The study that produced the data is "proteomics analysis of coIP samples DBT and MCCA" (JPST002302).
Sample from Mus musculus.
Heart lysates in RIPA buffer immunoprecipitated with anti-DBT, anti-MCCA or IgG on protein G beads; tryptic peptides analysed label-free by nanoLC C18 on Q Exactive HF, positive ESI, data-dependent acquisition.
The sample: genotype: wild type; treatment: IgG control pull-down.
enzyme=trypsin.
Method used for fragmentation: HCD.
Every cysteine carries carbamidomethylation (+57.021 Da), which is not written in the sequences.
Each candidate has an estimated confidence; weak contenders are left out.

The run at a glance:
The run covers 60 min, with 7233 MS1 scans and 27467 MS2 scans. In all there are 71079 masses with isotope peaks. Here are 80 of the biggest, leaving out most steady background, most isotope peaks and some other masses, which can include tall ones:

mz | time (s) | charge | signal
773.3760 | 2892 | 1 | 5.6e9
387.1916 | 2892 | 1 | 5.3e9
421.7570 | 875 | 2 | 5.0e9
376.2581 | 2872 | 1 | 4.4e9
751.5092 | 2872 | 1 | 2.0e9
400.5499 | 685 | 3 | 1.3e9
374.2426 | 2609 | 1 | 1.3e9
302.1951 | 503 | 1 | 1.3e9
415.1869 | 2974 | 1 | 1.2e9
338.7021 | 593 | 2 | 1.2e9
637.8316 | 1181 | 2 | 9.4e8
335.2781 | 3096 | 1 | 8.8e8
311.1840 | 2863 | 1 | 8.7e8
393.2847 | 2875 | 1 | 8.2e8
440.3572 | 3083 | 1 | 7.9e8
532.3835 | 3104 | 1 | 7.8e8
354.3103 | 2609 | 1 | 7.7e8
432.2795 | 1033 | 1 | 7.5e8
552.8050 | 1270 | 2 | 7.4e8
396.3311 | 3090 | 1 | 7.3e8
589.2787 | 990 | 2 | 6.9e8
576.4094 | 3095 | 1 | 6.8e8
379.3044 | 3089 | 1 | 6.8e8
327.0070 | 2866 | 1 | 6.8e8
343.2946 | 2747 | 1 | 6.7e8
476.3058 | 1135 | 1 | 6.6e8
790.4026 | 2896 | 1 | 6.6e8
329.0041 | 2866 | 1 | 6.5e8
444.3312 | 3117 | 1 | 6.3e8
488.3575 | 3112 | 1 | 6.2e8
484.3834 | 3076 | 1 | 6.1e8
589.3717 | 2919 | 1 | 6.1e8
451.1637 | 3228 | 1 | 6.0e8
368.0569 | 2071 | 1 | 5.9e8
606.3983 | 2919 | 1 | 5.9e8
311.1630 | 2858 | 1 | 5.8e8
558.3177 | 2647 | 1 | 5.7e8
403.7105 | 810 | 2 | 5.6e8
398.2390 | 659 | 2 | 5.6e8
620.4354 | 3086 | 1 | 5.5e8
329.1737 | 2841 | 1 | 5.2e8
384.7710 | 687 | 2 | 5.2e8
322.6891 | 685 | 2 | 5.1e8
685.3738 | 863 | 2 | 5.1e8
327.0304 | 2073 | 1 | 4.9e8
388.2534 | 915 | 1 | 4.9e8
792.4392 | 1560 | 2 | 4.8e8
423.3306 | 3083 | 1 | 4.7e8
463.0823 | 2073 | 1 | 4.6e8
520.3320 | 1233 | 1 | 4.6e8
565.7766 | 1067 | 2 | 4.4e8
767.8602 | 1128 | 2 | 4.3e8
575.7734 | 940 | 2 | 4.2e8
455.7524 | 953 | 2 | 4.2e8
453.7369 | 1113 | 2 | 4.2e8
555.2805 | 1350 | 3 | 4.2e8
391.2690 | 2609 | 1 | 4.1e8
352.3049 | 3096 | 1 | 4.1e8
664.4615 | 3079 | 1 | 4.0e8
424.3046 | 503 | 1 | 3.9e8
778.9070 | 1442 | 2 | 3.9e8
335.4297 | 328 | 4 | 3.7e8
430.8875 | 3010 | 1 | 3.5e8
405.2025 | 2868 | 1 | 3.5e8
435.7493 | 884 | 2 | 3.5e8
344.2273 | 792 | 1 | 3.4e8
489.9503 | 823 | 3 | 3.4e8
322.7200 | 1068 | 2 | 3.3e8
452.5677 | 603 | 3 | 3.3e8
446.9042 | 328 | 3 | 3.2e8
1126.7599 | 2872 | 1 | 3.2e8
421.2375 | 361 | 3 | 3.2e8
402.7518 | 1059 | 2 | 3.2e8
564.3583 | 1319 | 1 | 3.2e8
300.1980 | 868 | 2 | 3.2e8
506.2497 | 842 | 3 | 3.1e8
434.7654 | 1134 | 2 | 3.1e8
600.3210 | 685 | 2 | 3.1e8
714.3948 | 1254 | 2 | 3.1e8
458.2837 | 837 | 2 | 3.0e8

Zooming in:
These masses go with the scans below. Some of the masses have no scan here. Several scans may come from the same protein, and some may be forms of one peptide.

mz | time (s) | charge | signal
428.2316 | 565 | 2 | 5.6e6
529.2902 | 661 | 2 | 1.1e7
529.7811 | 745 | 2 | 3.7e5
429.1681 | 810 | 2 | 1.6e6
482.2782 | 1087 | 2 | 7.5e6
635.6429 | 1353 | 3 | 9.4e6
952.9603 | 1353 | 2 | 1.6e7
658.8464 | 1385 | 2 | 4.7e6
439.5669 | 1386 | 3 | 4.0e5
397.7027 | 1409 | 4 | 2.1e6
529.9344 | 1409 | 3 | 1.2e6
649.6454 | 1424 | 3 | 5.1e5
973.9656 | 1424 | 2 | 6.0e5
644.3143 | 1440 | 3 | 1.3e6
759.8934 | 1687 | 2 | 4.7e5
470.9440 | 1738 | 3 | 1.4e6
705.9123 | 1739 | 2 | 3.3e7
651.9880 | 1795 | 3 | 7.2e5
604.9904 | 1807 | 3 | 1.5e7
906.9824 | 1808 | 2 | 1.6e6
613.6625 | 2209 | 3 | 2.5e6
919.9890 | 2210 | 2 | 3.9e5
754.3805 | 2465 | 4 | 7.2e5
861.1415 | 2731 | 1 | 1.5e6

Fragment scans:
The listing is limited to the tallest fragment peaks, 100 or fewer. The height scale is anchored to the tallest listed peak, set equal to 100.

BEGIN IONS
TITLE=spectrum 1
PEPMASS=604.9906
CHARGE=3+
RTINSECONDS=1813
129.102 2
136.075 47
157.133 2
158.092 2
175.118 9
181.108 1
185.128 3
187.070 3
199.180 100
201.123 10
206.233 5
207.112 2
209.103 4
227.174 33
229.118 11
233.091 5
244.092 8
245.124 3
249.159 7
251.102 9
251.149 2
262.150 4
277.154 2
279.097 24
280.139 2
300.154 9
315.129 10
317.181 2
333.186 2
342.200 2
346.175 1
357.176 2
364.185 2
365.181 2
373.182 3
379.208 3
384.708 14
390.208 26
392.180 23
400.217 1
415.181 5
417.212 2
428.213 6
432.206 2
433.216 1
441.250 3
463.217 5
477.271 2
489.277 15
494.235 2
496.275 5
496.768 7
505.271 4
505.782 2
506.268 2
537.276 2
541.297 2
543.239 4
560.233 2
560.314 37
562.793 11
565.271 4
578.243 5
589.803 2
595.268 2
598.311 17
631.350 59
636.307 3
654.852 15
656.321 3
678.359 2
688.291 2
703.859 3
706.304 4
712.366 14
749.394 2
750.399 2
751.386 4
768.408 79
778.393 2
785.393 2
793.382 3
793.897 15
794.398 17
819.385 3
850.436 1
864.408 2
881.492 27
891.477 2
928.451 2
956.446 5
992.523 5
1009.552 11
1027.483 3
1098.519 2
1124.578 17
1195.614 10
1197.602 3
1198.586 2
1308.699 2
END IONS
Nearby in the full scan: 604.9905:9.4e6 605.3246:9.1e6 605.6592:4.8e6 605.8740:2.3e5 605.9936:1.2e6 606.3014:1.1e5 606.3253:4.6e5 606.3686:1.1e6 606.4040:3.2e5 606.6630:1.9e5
Hits:
#1 LLYDLADQLHAAVGASR [99%]
Source protein: Electron transfer flavoprotein subunit alpha, mitochondrial (Etfa, Q99LC5)
Peaks accounted for: [(136.08, "Imm-Y"), (157.13, "internal-LA-CO"), (158.09, "y1-NH3"), (175.12, "y1"), (181.11, "internal-HA-CO"), (185.13, "internal-LA"), (187.07, "internal-AD"), (199.18, "a2"), (201.12, "internal-DL-CO"), (209.10, "internal-HA"), (227.17, "b2"), (229.12, "internal-DL"), (244.09, "internal-DQ"), (245.12, "y2-NH3"), (249.16, "internal-LY-CO"), (251.10, "internal-YD-CO"), (251.15, "internal-LH"), (262.15, "y2"), (277.15, "internal-LY"), (279.10, "internal-YD"), (280.14, "internal-HAA"), (300.15, "internal-DLA"), (315.13, "internal-ADQ"), (333.19, "y3"), (357.18, "internal-DQL"), (373.18, "y4-NH3"), (379.21, "internal-QLH"), (384.71, "y8^2"), (390.21, "y4"), (392.18, "internal-LYD"), (415.18, "internal-DLAD"), (428.21, "internal-LADQ"), (441.25, "y9^2"), (463.22, "internal-YDLA"), (489.28, "y5"), (494.24, "internal-DQLH"), (496.28, "y10-H2O^2"), (496.77, "y10-NH3^2"), (560.31, "y6"), (562.79, "y11^2"), (589.80, "y12-NH3^2"), (598.31, "y12^2"), (631.35, "y7"), (654.85, "y13^2"), (712.37, "y14^2"), (750.40, "y8-H2O"), (751.39, "y8-NH3"), (768.41, "y8"), (793.90, "y15^2"), (794.40, "y15^2 M+1"), (850.44, "y16^2"), (881.49, "y9"), (992.52, "y10-NH3"), (1009.55, "y10"), (1124.58, "y11"), (1195.61, "y12"), (1308.70, "y13")]

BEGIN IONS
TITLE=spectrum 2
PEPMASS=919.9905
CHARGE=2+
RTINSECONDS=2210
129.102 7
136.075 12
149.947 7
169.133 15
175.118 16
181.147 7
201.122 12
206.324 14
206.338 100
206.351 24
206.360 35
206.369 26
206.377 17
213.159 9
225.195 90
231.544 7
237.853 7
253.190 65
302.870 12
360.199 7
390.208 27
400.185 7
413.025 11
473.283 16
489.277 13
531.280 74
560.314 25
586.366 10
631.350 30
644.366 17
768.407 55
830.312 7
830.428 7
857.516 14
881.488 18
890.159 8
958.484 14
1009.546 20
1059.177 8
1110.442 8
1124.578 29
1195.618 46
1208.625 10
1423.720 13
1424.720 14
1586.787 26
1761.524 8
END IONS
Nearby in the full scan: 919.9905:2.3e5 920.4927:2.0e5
Relative to scan 1, the neutral mass is about 26.02 Da heavier. The peaks in common include that scan's y5, y6, y7, y8, y9, y10, y11 and y12. Moved by the same mass: that scan's b2 to 253.19.
Hits:
#1 (+26.02)-LLYDLADQLHAAVGASR [85%]
Source protein: Electron transfer flavoprotein subunit alpha, mitochondrial (Etfa, Q99LC5)
Peaks accounted for: [(136.08, "Imm-Y"), (175.12, "y1"), (225.20, "a2"), (253.19, "b2"), (390.21, "y4"), (489.28, "y5"), (531.28, "b4"), (560.31, "y6"), (631.35, "y7"), (644.37, "b5"), (768.41, "y8"), (830.43, "b7"), (881.49, "y9"), (958.48, "b8"), (1009.55, "y10"), (1124.58, "y11"), (1195.62, "y12"), (1208.63, "b10"), (1423.72, "y14"), (1424.72, "y14 M+1"), (1586.79, "y15")]

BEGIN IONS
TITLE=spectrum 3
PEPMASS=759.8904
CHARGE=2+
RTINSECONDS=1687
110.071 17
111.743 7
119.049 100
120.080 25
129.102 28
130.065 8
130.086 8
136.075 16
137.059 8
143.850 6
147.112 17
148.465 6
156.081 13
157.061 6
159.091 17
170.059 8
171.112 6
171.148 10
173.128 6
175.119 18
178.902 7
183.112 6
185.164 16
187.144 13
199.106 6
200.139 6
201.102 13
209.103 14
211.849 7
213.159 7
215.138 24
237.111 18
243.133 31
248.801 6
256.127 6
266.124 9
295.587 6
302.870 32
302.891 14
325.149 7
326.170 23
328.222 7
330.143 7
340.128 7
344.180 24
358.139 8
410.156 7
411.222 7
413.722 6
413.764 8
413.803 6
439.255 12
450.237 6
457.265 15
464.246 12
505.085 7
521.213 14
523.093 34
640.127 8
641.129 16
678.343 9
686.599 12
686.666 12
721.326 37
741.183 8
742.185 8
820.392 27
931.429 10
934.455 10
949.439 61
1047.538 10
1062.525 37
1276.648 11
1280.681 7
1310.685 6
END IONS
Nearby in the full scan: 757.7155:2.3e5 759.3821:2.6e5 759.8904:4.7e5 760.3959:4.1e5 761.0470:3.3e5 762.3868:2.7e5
Hits:
#1 LETLIEVSIECGR [99%]
Source protein: Inactive ADP-ribosyltransferase ARH2 (Adprhl1, Q8BGK2)
Peaks accounted for: [(175.12, "y1"), (215.14, "a2"), (243.13, "b2"), (326.17, "b3-H2O"), (328.22, "internal-TLI"), (344.18, "b3"), (439.26, "b4-H2O"), (457.27, "b4"), (521.21, "y4"), (721.33, "y6"), (820.39, "y7"), (931.43, "y8-H2O"), (949.44, "y8"), (1062.53, "y9"), (1276.65, "y11")]

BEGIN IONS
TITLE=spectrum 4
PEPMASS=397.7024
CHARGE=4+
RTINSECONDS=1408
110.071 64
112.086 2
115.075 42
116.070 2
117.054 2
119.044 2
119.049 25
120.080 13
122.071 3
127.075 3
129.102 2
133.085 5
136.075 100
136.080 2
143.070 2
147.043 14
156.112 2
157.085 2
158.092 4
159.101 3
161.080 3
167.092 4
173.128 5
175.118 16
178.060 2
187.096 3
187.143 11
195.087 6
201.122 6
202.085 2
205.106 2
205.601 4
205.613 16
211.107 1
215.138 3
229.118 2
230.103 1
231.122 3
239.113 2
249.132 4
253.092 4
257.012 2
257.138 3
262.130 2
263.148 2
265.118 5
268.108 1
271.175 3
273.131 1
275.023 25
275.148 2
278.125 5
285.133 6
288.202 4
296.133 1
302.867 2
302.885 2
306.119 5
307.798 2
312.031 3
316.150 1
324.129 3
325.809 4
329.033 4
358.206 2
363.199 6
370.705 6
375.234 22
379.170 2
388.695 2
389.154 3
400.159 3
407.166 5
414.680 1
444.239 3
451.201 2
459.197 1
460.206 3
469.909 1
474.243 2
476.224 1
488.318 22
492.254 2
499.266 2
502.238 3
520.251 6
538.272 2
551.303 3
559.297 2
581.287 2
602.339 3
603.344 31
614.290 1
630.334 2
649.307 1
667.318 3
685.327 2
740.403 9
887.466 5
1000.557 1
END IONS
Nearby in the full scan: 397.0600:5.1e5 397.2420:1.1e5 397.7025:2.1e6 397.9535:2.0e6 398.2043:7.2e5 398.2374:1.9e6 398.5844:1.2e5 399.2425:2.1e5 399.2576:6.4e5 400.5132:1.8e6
Hits:
#1 YEGHTIFHDISLR [99%]
Source protein: Small ribosomal subunit protein uS5m (Mrps5, Q99N87)
Peaks accounted for: [(110.07, "Imm-H"), (112.09, "Imm-R-NH3"), (120.08, "Imm-F"), (136.08, "Imm-Y"), (158.09, "y1-NH3"), (167.09, "internal-GH-CO"), (173.13, "internal-IS-CO"), (175.12, "y1"), (187.14, "internal-TI-CO"), (195.09, "internal-GH"), (201.12, "internal-IS"), (215.14, "internal-TI"), (229.12, "internal-DI"), (239.11, "internal-HT"), (253.09, "internal-HD"), (257.14, "internal-FH-CO"), (265.12, "a2"), (271.18, "y2-NH3"), (278.13, "internal-GHT-H2O"), (285.13, "internal-FH"), (288.20, "y2"), (296.13, "internal-GHT"), (306.12, "internal-EGH-H2O"), (316.15, "internal-DIS"), (324.13, "internal-EGH"), (358.21, "y3-NH3"), (370.71, "y6^2"), (375.23, "y3"), (400.16, "internal-FHD"), (444.24, "y7^2"), (488.32, "y4"), (499.27, "internal-HTIF"), (551.30, "y9^2"), (603.34, "y5"), (740.40, "y6"), (887.47, "y7"), (1000.56, "y8")]

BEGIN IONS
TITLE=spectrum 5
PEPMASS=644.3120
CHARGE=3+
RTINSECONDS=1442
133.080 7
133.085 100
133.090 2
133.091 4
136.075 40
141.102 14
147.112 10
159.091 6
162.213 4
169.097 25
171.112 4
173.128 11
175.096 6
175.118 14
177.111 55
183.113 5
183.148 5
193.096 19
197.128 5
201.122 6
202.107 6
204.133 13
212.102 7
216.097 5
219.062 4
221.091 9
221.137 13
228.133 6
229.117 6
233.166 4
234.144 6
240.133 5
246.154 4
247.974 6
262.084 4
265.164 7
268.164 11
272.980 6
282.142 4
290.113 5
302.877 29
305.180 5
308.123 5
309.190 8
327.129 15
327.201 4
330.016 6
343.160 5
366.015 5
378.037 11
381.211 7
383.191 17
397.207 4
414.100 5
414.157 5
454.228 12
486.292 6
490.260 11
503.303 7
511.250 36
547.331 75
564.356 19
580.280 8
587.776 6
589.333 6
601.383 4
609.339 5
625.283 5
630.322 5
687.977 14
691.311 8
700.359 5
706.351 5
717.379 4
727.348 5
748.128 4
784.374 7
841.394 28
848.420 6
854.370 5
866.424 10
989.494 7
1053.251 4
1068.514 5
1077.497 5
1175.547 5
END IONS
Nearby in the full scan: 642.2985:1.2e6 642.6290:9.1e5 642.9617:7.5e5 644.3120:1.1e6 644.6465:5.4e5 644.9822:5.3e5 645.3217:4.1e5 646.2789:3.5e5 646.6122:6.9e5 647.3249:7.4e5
Hits:
#1 (+26.02)-AAVDAGFVPNDMQVGQTGK [90%]
Source protein: Electron transfer flavoprotein subunit alpha, mitochondrial (Etfa, Q99LC5)
Peaks accounted for: [(141.10, "a2"), (147.11, "y1"), (169.10, "b2"), (204.13, "y2"), (268.16, "b3"), (305.18, "y3"), (383.19, "b4"), (454.23, "b5"), (490.26, "y5"), (511.25, "b6"), (587.78, "y11^2"), (589.33, "y6"), (700.36, "y7-NH3"), (717.38, "y7"), (848.42, "y8"), (1077.50, "y10")]

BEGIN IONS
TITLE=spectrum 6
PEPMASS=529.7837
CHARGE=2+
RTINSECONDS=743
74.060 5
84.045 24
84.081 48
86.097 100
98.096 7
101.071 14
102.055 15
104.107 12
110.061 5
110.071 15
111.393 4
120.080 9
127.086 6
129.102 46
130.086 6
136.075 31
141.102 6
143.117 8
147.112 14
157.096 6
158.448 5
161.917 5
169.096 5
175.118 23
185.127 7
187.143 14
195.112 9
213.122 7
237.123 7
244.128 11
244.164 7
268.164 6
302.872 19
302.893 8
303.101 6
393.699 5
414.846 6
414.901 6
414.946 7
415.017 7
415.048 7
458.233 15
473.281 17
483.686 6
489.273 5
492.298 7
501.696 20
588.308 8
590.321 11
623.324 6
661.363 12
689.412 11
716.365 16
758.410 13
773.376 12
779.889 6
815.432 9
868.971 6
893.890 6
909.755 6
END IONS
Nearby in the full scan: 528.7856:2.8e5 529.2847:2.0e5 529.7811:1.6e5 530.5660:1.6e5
Hits:
#1 SGVVQN(+0.98)IGQR [75%]
Source protein: Small ribosomal subunit protein uS5m (Mrps5, Q99N87), if the peptide is right
Peaks accounted for: [(84.05, "Imm-Q-NH3"), (86.10, "Imm-L/I"), (101.07, "Imm-Q"), (175.12, "y1"), (244.13, "b3"), (473.28, "y4"), (588.31, "y5"), (716.37, "y6"), (815.43, "y7")]

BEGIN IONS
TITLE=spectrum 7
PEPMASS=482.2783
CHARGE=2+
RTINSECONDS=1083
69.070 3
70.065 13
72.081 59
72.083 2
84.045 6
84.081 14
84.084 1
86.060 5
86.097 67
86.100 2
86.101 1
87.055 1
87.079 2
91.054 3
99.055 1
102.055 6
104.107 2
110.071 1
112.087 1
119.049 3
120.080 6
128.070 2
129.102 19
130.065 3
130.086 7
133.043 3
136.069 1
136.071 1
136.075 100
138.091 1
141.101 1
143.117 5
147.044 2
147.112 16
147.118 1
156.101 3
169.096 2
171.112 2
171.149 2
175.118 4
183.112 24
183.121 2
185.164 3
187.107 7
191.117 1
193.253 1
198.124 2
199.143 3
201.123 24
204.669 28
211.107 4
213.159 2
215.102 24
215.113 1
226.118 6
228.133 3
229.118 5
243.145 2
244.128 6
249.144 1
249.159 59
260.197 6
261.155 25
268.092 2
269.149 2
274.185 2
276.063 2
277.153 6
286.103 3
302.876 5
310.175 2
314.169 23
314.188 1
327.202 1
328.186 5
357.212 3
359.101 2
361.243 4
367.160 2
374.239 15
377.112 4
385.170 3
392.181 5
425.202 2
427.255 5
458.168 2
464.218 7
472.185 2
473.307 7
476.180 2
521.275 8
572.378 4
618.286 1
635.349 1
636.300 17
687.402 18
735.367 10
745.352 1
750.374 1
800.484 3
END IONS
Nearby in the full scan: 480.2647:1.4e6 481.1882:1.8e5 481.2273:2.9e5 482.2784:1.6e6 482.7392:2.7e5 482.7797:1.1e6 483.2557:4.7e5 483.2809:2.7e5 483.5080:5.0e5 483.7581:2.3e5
Hits:
#1 YIDVVINK [99%]
Source protein: KH domain-containing, RNA-binding, signal transduction-associated protein 3 (Khdrbs3, Q9R226)
Peaks accounted for: [(72.08, "Imm-V"), (84.08, "Imm-K-NH3"), (86.10, "Imm-L/I"), (87.06, "Imm-N"), (129.10, "y1-H2O"), (130.09, "y1-NH3"), (136.08, "Imm-Y"), (147.11, "y1"), (171.15, "internal-VV-CO"), (185.16, "internal-VI-CO"), (187.11, "internal-DV-CO"), (199.14, "internal-VV"), (201.12, "internal-ID-CO"), (213.16, "internal-VI"), (215.10, "internal-DV"), (228.13, "internal-IN"), (229.12, "internal-ID"), (243.15, "y2-H2O"), (244.13, "y2-NH3"), (249.16, "a2"), (261.16, "y2"), (277.15, "b2"), (314.17, "internal-DVV"), (327.20, "internal-VIN"), (328.19, "internal-IDV"), (357.21, "y3-NH3"), (374.24, "y3"), (392.18, "b3"), (427.26, "internal-IDVV"), (473.31, "y4"), (572.38, "y5"), (687.40, "y6"), (800.48, "y7")]

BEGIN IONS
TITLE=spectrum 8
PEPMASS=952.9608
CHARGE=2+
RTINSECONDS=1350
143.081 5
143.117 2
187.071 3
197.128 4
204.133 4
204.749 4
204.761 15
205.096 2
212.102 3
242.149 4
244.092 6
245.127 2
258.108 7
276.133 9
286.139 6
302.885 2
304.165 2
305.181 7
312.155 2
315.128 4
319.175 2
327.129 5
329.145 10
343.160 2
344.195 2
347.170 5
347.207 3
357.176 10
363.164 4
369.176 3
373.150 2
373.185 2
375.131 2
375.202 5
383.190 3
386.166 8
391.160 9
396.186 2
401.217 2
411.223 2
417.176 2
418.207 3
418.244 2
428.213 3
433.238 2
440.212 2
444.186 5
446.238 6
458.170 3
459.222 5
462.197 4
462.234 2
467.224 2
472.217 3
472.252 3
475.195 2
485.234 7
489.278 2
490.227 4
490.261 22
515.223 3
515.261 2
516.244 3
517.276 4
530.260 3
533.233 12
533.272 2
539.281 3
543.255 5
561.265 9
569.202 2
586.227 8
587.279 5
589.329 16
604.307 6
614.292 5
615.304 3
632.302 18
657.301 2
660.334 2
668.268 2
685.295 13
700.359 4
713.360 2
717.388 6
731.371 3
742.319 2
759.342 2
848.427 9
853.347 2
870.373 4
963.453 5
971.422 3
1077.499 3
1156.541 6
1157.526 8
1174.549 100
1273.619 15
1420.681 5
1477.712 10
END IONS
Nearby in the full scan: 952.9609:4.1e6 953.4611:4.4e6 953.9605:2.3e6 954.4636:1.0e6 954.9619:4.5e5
Compared with scan 5, the neutral mass is about 26.01 Da lighter. Shared peaks include that scan's y2, y3, y5, y6, y7, y8 and y10. Moved by the same mass: that scan's b4 to 357.18, b5 to 428.21, b6 to 485.23.
Hits:
#1 AAVDAGFVPNDMQVGQTGK [99%]
Source protein: Electron transfer flavoprotein subunit alpha, mitochondrial (Etfa, Q99LC5)
Peaks accounted for: [(143.08, "b2"), (187.07, "internal-DA"), (197.13, "internal-VP"), (204.13, "y2"), (205.10, "internal-GF"), (212.10, "internal-PN"), (242.15, "b3"), (244.09, "internal-DAG"), (276.13, "internal-AGF"), (286.14, "internal-AVD"), (304.17, "internal-GFV"), (305.18, "y3"), (327.13, "internal-PND"), (343.16, "internal-VDAG"), (344.20, "internal-FVP"), (357.18, "b4"), (375.13, "internal-DMQ"), (375.20, "internal-AGFV"), (391.16, "internal-DAGF"), (401.22, "internal-GFVP"), (428.21, "b5"), (433.24, "y4"), (458.17, "internal-PNDM"), (467.22, "b6-H2O"), (472.25, "y5-H2O"), (485.23, "b6"), (490.26, "y5"), (586.23, "internal-PNDMQ"), (589.33, "y6"), (604.31, "a7"), (614.29, "b7-H2O"), (632.30, "b7"), (685.30, "internal-PNDMQV"), (700.36, "y7-NH3"), (713.36, "b8-H2O"), (717.39, "y7"), (731.37, "b8"), (848.43, "y8"), (963.45, "y9"), (1077.50, "y10"), (1156.54, "y11-H2O"), (1157.53, "y11-NH3"), (1174.55, "y11"), (1273.62, "y12"), (1420.68, "y13"), (1477.71, "y14")]

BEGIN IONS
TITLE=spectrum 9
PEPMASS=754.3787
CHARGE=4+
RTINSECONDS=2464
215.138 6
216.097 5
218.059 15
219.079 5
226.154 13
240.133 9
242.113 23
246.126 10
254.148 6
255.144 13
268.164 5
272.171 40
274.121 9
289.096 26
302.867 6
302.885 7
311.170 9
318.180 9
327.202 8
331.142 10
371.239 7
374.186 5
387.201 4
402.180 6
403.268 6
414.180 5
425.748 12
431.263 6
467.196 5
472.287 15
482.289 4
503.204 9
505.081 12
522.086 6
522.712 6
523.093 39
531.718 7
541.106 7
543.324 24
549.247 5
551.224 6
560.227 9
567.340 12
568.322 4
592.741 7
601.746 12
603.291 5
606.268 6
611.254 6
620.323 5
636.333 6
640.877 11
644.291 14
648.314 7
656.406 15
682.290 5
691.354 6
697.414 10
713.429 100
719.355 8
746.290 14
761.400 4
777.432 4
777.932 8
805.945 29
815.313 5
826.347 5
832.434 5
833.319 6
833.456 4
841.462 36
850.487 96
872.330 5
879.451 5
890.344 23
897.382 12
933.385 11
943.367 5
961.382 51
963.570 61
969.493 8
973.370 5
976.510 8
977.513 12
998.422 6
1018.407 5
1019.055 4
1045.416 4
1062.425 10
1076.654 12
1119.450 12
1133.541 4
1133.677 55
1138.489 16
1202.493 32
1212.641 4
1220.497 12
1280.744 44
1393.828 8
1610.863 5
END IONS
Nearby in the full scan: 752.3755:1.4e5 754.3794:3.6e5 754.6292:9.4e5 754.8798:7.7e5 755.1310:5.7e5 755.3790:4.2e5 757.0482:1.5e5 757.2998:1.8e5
Hits:
#1 AM(+15.99)FHGGESGATGTIAGCLFGLLHGLATVPR [99%]
Source protein: Inactive ADP-ribosyltransferase ARH2 (Adprhl1, Q8BGK2)
Peaks accounted for: [(215.14, "internal-TI"), (216.10, "internal-SGA"), (218.06, "internal-GC"), (219.08, "b2"), (246.13, "internal-CL-CO"), (255.14, "y2-NH3"), (272.17, "y2"), (274.12, "internal-CL"), (289.10, "internal-AGC"), (318.18, "internal-LFG"), (331.14, "internal-GCL"), (371.24, "y3"), (402.18, "internal-IAGC"), (425.75, "y8^2"), (431.26, "internal-LFGL"), (472.29, "y4"), (482.29, "y9^2"), (503.20, "b4"), (522.71, "b11-H2O^2"), (531.72, "b11^2"), (543.32, "y5"), (551.22, "b12-H2O^2"), (560.23, "b5"), (567.34, "y11^2"), (601.75, "b13-H2O^2"), (640.88, "y12^2"), (656.41, "y6"), (682.29, "b7-CH4SO"), (697.41, "y13^2"), (713.43, "y7"), (746.29, "b7"), (777.43, "y14^2"), (777.93, "y14^2 M+1"), (805.95, "y15^2"), (815.31, "b8-H2O"), (826.35, "b9-CH4SO"), (833.32, "b8"), (833.46, "y8-NH3"), (841.46, "y16^2"), (850.49, "y8"), (872.33, "b9-H2O"), (890.34, "b9"), (897.38, "b10-CH4SO"), (933.39, "a10"), (943.37, "b10-H2O"), (961.38, "b10"), (963.57, "y9"), (1019.06, "y20-NH3^2"), (1062.43, "b11"), (1076.65, "y10"), (1119.45, "b12"), (1133.68, "y11"), (1202.49, "b13-H2O"), (1220.50, "b13"), (1280.74, "y12"), (1393.83, "y13")]

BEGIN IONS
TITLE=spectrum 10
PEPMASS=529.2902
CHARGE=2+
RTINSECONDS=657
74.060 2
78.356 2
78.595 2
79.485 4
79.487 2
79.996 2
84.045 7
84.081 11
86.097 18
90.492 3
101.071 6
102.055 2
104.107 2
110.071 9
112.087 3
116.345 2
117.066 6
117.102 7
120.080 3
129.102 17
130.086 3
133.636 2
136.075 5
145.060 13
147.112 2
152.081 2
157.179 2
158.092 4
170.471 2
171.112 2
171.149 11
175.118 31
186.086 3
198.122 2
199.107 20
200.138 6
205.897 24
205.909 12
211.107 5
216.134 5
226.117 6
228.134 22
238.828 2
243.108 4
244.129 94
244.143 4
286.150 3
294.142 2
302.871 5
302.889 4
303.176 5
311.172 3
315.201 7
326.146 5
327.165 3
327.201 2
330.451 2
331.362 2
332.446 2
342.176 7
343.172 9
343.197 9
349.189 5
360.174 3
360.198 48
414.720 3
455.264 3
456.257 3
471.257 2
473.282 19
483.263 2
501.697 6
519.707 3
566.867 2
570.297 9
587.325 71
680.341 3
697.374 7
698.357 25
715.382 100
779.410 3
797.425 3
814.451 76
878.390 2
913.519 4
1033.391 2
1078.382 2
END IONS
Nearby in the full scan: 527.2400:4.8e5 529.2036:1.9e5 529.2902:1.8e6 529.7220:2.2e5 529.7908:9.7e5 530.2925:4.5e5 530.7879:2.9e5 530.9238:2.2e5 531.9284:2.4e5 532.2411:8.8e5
Hits:
#1 SGVVQNIGQR [99%]
Source protein: Small ribosomal subunit protein uS5m (Mrps5, Q99N87)
Peaks accounted for: [(84.05, "Imm-Q-NH3"), (86.10, "Imm-L/I"), (101.07, "Imm-Q"), (112.09, "Imm-R-NH3"), (117.07, "a2"), (145.06, "b2"), (158.09, "y1-NH3"), (171.11, "internal-IG"), (175.12, "y1"), (186.09, "internal-GQ"), (200.14, "internal-VQ-CO"), (216.13, "a3"), (226.12, "b3-H2O"), (228.13, "internal-VQ"), (243.11, "internal-QN"), (244.13, "b3"), (286.15, "y2-NH3"), (303.18, "y2"), (315.20, "a4"), (327.20, "internal-VVQ"), (342.18, "internal-VQN"), (343.17, "y3-NH3"), (343.20, "b4"), (360.20, "y3"), (456.26, "y4-NH3"), (471.26, "b5"), (473.28, "y4"), (570.30, "y5-NH3"), (587.33, "y5"), (698.36, "y6-NH3"), (715.38, "y6"), (797.43, "y7-NH3"), (814.45, "y7"), (913.52, "y8")]

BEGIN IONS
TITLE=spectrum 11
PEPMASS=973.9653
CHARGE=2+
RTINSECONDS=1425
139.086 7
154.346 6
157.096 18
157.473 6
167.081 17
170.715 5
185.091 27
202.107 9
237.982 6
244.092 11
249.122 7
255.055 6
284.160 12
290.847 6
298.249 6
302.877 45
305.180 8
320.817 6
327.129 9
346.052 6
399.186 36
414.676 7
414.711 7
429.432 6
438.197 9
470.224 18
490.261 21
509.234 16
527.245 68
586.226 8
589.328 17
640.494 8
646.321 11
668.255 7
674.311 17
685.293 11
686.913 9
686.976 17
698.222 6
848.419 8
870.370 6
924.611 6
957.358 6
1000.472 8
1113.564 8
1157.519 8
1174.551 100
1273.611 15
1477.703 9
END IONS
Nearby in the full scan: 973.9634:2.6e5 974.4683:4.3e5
Relative to scan 8, the neutral mass is about 42.01 Da heavier. Shared peaks include that scan's y3, y5, y6, y8, y11, y12 and y14. Shifted by that mass: scan 8's b2 to 185.09, b3 to 284.16, b4 to 399.19, b5 to 470.22, b6 to 527.25.
Hits:
#1 (+42.01)-AAVDAGFVPNDMQVGQTGK [90%]
Source protein: Electron transfer flavoprotein subunit alpha, mitochondrial (Etfa, Q99LC5)
Peaks accounted for: [(157.10, "a2"), (167.08, "b2-H2O"), (185.09, "b2"), (244.09, "internal-DAG"), (284.16, "b3"), (305.18, "y3"), (327.13, "internal-PND"), (399.19, "b4"), (470.22, "b5"), (490.26, "y5"), (509.23, "b6-H2O"), (527.25, "b6"), (586.23, "internal-PNDMQ"), (589.33, "y6"), (646.32, "a7"), (674.31, "b7"), (685.29, "internal-PNDMQV"), (848.42, "y8"), (1157.52, "y11-NH3"), (1174.55, "y11"), (1273.61, "y12"), (1477.70, "y14")]

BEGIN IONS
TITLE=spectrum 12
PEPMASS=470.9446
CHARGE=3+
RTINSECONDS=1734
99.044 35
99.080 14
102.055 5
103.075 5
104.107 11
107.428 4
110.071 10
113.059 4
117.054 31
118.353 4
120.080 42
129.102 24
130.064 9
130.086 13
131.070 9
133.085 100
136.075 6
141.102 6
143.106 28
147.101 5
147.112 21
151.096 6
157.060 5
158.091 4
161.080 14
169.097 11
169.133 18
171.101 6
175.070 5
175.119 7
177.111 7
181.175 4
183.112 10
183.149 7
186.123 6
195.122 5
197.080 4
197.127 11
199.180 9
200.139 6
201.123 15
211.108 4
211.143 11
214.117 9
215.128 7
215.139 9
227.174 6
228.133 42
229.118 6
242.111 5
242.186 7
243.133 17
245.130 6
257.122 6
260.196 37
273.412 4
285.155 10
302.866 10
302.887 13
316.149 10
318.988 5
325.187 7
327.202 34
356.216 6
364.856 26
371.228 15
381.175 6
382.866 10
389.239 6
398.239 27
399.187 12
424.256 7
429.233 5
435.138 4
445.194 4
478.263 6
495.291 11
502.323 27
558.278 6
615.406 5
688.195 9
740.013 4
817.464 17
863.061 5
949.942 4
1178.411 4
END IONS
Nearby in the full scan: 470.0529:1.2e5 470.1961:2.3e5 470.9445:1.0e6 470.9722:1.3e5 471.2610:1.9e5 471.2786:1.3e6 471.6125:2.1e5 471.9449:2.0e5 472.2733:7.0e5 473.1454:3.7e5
Hits:
#1 LNVAPVSDIIEIK [99%]
Source protein: Electron transfer flavoprotein subunit alpha, mitochondrial (Etfa, Q99LC5)
Peaks accounted for: [(102.06, "Imm-E"), (129.10, "y1-H2O"), (130.09, "y1-NH3"), (147.11, "y1"), (195.12, "y3^2"), (200.14, "a2"), (211.11, "b2-NH3"), (228.13, "b2"), (242.19, "y2-H2O"), (260.20, "y2"), (285.16, "internal-NVA"), (316.15, "internal-SDI"), (327.20, "b3"), (356.22, "internal-IIE"), (371.23, "y3-H2O"), (389.24, "y3"), (398.24, "b4"), (399.19, "internal-PVSD"), (429.23, "internal-SDII"), (478.26, "b5-NH3"), (495.29, "b5"), (502.32, "y4"), (615.41, "y5"), (817.46, "y7")]

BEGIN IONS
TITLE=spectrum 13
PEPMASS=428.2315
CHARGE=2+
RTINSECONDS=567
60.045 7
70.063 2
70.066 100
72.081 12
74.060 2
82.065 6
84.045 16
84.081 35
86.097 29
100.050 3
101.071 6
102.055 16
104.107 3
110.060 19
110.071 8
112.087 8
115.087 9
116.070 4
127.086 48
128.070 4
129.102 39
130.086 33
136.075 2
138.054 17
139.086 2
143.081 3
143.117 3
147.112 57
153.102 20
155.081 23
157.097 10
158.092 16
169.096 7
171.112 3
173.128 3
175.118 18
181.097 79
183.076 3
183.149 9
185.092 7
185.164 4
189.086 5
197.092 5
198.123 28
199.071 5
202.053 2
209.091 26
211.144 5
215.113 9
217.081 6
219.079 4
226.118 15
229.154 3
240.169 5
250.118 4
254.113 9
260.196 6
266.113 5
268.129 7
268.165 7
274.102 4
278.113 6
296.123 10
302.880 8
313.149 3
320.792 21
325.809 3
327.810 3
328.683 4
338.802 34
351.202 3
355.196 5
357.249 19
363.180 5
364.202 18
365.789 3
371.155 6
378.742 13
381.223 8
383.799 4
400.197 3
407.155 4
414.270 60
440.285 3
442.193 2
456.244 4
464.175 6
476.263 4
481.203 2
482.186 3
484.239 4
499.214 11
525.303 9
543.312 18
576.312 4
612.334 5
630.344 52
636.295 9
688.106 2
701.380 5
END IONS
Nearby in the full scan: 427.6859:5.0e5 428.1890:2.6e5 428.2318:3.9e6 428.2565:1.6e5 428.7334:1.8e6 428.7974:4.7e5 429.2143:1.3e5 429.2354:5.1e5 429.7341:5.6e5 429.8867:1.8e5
Hits:
#1 QPSEGLPK [75%]
Peaks accounted for: [(60.05, "Imm-S"), (70.07, "Imm-P"), (84.05, "Imm-E-H2O"), (84.08, "Imm-K-NH3"), (86.10, "Imm-L/I"), (101.07, "a1"), (102.06, "Imm-E"), (129.10, "y1-H2O"), (130.09, "y1-NH3"), (143.12, "internal-GL-CO"), (147.11, "y1"), (157.10, "internal-PS-CO"), (171.11, "internal-GL"), (183.15, "internal-LP-CO"), (185.09, "internal-PS"), (189.09, "internal-SE-CO"), (198.12, "a2"), (199.07, "internal-SE-H2O"), (209.09, "b2-NH3"), (211.14, "internal-LP"), (217.08, "internal-SE"), (226.12, "b2"), (268.17, "internal-GLP"), (274.10, "internal-SEG"), (296.12, "b3-NH3"), (313.15, "b3"), (355.20, "y7-H2O^2"), (357.25, "y3"), (364.20, "y7^2"), (371.16, "internal-PSEG"), (414.27, "y4"), (442.19, "b4"), (481.20, "b5-H2O"), (482.19, "b5-NH3"), (484.24, "internal-PSEGL"), (499.21, "b5"), (525.30, "y5-H2O"), (543.31, "y5"), (612.33, "y6-H2O"), (630.34, "y6")]

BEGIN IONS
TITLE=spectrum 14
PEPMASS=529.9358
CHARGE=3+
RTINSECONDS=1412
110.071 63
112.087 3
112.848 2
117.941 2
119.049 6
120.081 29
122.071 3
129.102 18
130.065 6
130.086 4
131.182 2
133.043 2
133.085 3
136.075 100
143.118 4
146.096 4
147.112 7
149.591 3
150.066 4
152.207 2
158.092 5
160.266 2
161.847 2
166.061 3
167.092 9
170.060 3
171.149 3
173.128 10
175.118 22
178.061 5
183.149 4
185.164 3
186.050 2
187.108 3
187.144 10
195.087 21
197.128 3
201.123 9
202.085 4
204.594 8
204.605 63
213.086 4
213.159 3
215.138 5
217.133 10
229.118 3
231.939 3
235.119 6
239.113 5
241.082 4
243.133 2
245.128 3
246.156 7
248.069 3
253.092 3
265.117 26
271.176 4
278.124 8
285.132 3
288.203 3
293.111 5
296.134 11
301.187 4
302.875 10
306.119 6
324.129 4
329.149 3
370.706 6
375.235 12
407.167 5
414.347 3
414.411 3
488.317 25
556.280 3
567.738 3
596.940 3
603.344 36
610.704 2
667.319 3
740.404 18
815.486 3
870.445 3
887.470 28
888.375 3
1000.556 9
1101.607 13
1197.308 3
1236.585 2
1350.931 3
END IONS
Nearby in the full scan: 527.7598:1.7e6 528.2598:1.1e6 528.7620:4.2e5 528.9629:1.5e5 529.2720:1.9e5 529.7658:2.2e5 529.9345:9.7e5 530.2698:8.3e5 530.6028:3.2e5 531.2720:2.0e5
Same neutral mass as scan 4, at another charge and at about the same time. The peaks in common include scan 4's y2, y3, y4, y5, y6, y6^2, y7 and y8.
Hits:
#1 YEGHTIFHDISLR [99%]
Source protein: Small ribosomal subunit protein uS5m (Mrps5, Q99N87)
Peaks accounted for: [(110.07, "Imm-H"), (112.09, "Imm-R-NH3"), (120.08, "Imm-F"), (136.08, "Imm-Y"), (158.09, "y1-NH3"), (167.09, "internal-GH-CO"), (173.13, "internal-IS-CO"), (175.12, "y1"), (187.14, "internal-TI-CO"), (195.09, "internal-GH"), (197.13, "internal-TI-H2O"), (201.12, "internal-IS"), (215.14, "internal-TI"), (229.12, "internal-DI"), (239.11, "internal-HT"), (253.09, "internal-HD"), (265.12, "a2"), (271.18, "y2-NH3"), (278.12, "internal-GHT-H2O"), (285.13, "internal-FH"), (288.20, "y2"), (293.11, "b2"), (296.13, "internal-GHT"), (306.12, "internal-EGH-H2O"), (324.13, "internal-EGH"), (370.71, "y6^2"), (375.24, "y3"), (488.32, "y4"), (603.34, "y5"), (740.40, "y6"), (870.45, "y7-NH3"), (887.47, "y7"), (1000.56, "y8"), (1101.61, "y9")]

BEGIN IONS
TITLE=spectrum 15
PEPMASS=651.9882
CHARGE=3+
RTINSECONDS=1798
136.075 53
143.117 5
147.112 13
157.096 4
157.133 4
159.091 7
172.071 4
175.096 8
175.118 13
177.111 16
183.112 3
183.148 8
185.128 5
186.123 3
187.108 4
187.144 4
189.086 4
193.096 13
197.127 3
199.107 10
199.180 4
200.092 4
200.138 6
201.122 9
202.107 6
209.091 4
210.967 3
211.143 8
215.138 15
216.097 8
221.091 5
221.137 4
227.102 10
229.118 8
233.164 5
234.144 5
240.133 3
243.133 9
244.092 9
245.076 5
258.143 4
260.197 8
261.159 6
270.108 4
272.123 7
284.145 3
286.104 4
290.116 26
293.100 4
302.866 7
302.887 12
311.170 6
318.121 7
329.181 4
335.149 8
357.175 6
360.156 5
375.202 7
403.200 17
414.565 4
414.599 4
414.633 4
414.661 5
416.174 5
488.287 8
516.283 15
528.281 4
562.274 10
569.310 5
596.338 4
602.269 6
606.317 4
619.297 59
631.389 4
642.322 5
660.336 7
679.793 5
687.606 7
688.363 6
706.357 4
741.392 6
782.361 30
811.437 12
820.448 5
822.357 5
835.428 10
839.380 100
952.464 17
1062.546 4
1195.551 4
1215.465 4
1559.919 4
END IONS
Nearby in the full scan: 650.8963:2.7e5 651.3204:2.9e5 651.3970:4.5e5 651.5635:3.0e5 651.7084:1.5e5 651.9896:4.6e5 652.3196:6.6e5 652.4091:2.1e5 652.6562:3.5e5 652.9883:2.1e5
Hits:
#1 AAM(+15.99)LLGSVGDALGYGNICR [99%]
Source protein: Inactive ADP-ribosyltransferase ARH2 (Adprhl1, Q8BGK2)
Peaks accounted for: [(136.08, "Imm-Y"), (157.10, "internal-VG"), (157.13, "internal-AL-CO"), (172.07, "internal-GN"), (175.12, "y1"), (185.13, "internal-AL"), (187.11, "internal-SV"), (193.10, "internal-GY-CO"), (221.09, "internal-GY"), (240.13, "internal-LGS-H2O"), (244.09, "internal-GDA"), (258.14, "internal-LGS"), (272.12, "internal-VGD"), (290.12, "b3"), (318.12, "y2-NH3"), (335.15, "y2"), (357.18, "internal-GDAL"), (375.20, "a4"), (403.20, "b4"), (488.29, "a5"), (516.28, "b5"), (562.27, "y4"), (596.34, "b7-CH4SO"), (602.27, "y5-NH3"), (619.30, "y5"), (642.32, "b7-H2O"), (660.34, "b7"), (741.39, "b8-H2O"), (782.36, "y6"), (822.36, "y7-NH3"), (839.38, "y7"), (952.46, "y8"), (1195.55, "y11")]

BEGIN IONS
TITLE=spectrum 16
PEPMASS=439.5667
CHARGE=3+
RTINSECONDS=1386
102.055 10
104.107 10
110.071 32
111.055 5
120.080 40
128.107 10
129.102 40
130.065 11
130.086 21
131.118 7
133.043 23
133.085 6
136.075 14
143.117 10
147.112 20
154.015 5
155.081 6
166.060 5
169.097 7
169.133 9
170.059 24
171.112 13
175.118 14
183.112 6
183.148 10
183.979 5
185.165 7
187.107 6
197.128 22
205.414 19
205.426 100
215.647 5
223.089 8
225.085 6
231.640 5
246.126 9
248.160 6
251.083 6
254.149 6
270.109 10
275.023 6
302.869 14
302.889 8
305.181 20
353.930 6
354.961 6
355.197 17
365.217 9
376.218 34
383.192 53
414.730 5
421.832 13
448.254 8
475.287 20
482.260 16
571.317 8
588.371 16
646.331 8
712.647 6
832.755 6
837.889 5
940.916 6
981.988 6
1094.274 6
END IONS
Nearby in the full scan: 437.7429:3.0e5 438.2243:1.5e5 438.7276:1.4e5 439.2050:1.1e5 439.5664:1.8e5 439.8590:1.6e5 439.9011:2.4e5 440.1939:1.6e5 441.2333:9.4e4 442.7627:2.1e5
Hits:
#1 (+26.02)-LGGEVSCLVAGTK [90%]
Source protein: Electron transfer flavoprotein subunit alpha, mitochondrial (Etfa, Q99LC5)
Peaks accounted for: [(102.06, "Imm-E"), (129.10, "y1-H2O"), (130.09, "y1-NH3"), (133.04, "Imm-C(cam)"), (147.11, "y1"), (169.13, "a2"), (197.13, "b2"), (248.16, "y2"), (254.15, "b3"), (305.18, "y3"), (355.20, "a4"), (376.22, "y4"), (383.19, "b4"), (475.29, "y5"), (482.26, "b5"), (588.37, "y6")]

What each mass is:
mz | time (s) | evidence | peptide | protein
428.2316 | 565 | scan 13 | QPSEGLPK (uncertain) | -
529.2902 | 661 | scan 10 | SGVVQNIGQR | Mrps5
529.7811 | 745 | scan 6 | SGVVQN(+0.98)IGQR (uncertain) | Mrps5, if the peptide is right
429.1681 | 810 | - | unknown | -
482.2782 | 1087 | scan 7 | YIDVVINK | Khdrbs3
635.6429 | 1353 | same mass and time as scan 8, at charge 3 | AAVDAGFVPNDMQVGQTGK | Etfa
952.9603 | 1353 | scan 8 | AAVDAGFVPNDMQVGQTGK | Etfa
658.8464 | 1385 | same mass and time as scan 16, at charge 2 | (+26.02)-LGGEVSCLVAGTK | Etfa
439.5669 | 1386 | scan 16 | (+26.02)-LGGEVSCLVAGTK | Etfa
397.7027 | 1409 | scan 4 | YEGHTIFHDISLR | Mrps5
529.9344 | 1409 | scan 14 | YEGHTIFHDISLR | Mrps5
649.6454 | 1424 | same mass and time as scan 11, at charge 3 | (+42.01)-AAVDAGFVPNDMQVGQTGK | Etfa
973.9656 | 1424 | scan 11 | (+42.01)-AAVDAGFVPNDMQVGQTGK | Etfa
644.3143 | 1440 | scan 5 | (+26.02)-AAVDAGFVPNDMQVGQTGK | Etfa
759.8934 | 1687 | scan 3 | LETLIEVSIECGR | Adprhl1
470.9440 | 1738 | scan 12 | LNVAPVSDIIEIK | Etfa
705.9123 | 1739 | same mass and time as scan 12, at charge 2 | LNVAPVSDIIEIK | Etfa
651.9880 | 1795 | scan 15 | AAM(+15.99)LLGSVGDALGYGNICR | Adprhl1
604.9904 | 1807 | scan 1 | LLYDLADQLHAAVGASR | Etfa
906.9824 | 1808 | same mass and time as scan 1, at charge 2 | LLYDLADQLHAAVGASR | Etfa
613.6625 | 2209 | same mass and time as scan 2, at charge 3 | (+26.02)-LLYDLADQLHAAVGASR | Etfa
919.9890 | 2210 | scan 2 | (+26.02)-LLYDLADQLHAAVGASR | Etfa
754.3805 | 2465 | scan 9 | AM(+15.99)FHGGESGATGTIAGCLFGLLHGLATVPR | Adprhl1
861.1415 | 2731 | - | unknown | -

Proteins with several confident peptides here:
- Scans 1, 2, 5, 8, 11, 12 and 16: 4 peptides of Electron transfer flavoprotein subunit alpha, mitochondrial (Etfa, Q99LC5). These scans cover residues 47-59, 127-139 and 233-268 of its 333 residues.
- Scans 3, 9 and 15: 3 peptides of Inactive ADP-ribosyltransferase ARH2 (Adprhl1, Q8BGK2). These scans cover residues 6-24, 148-160 and 297-326 of its 353 residues.
- Scans 4, 10 and 14: 2 peptides of Small ribosomal subunit protein uS5m (Mrps5, Q99N87). These scans cover residues 153-162 and 287-299 of its 432 residues. Scan 6 may belong here too.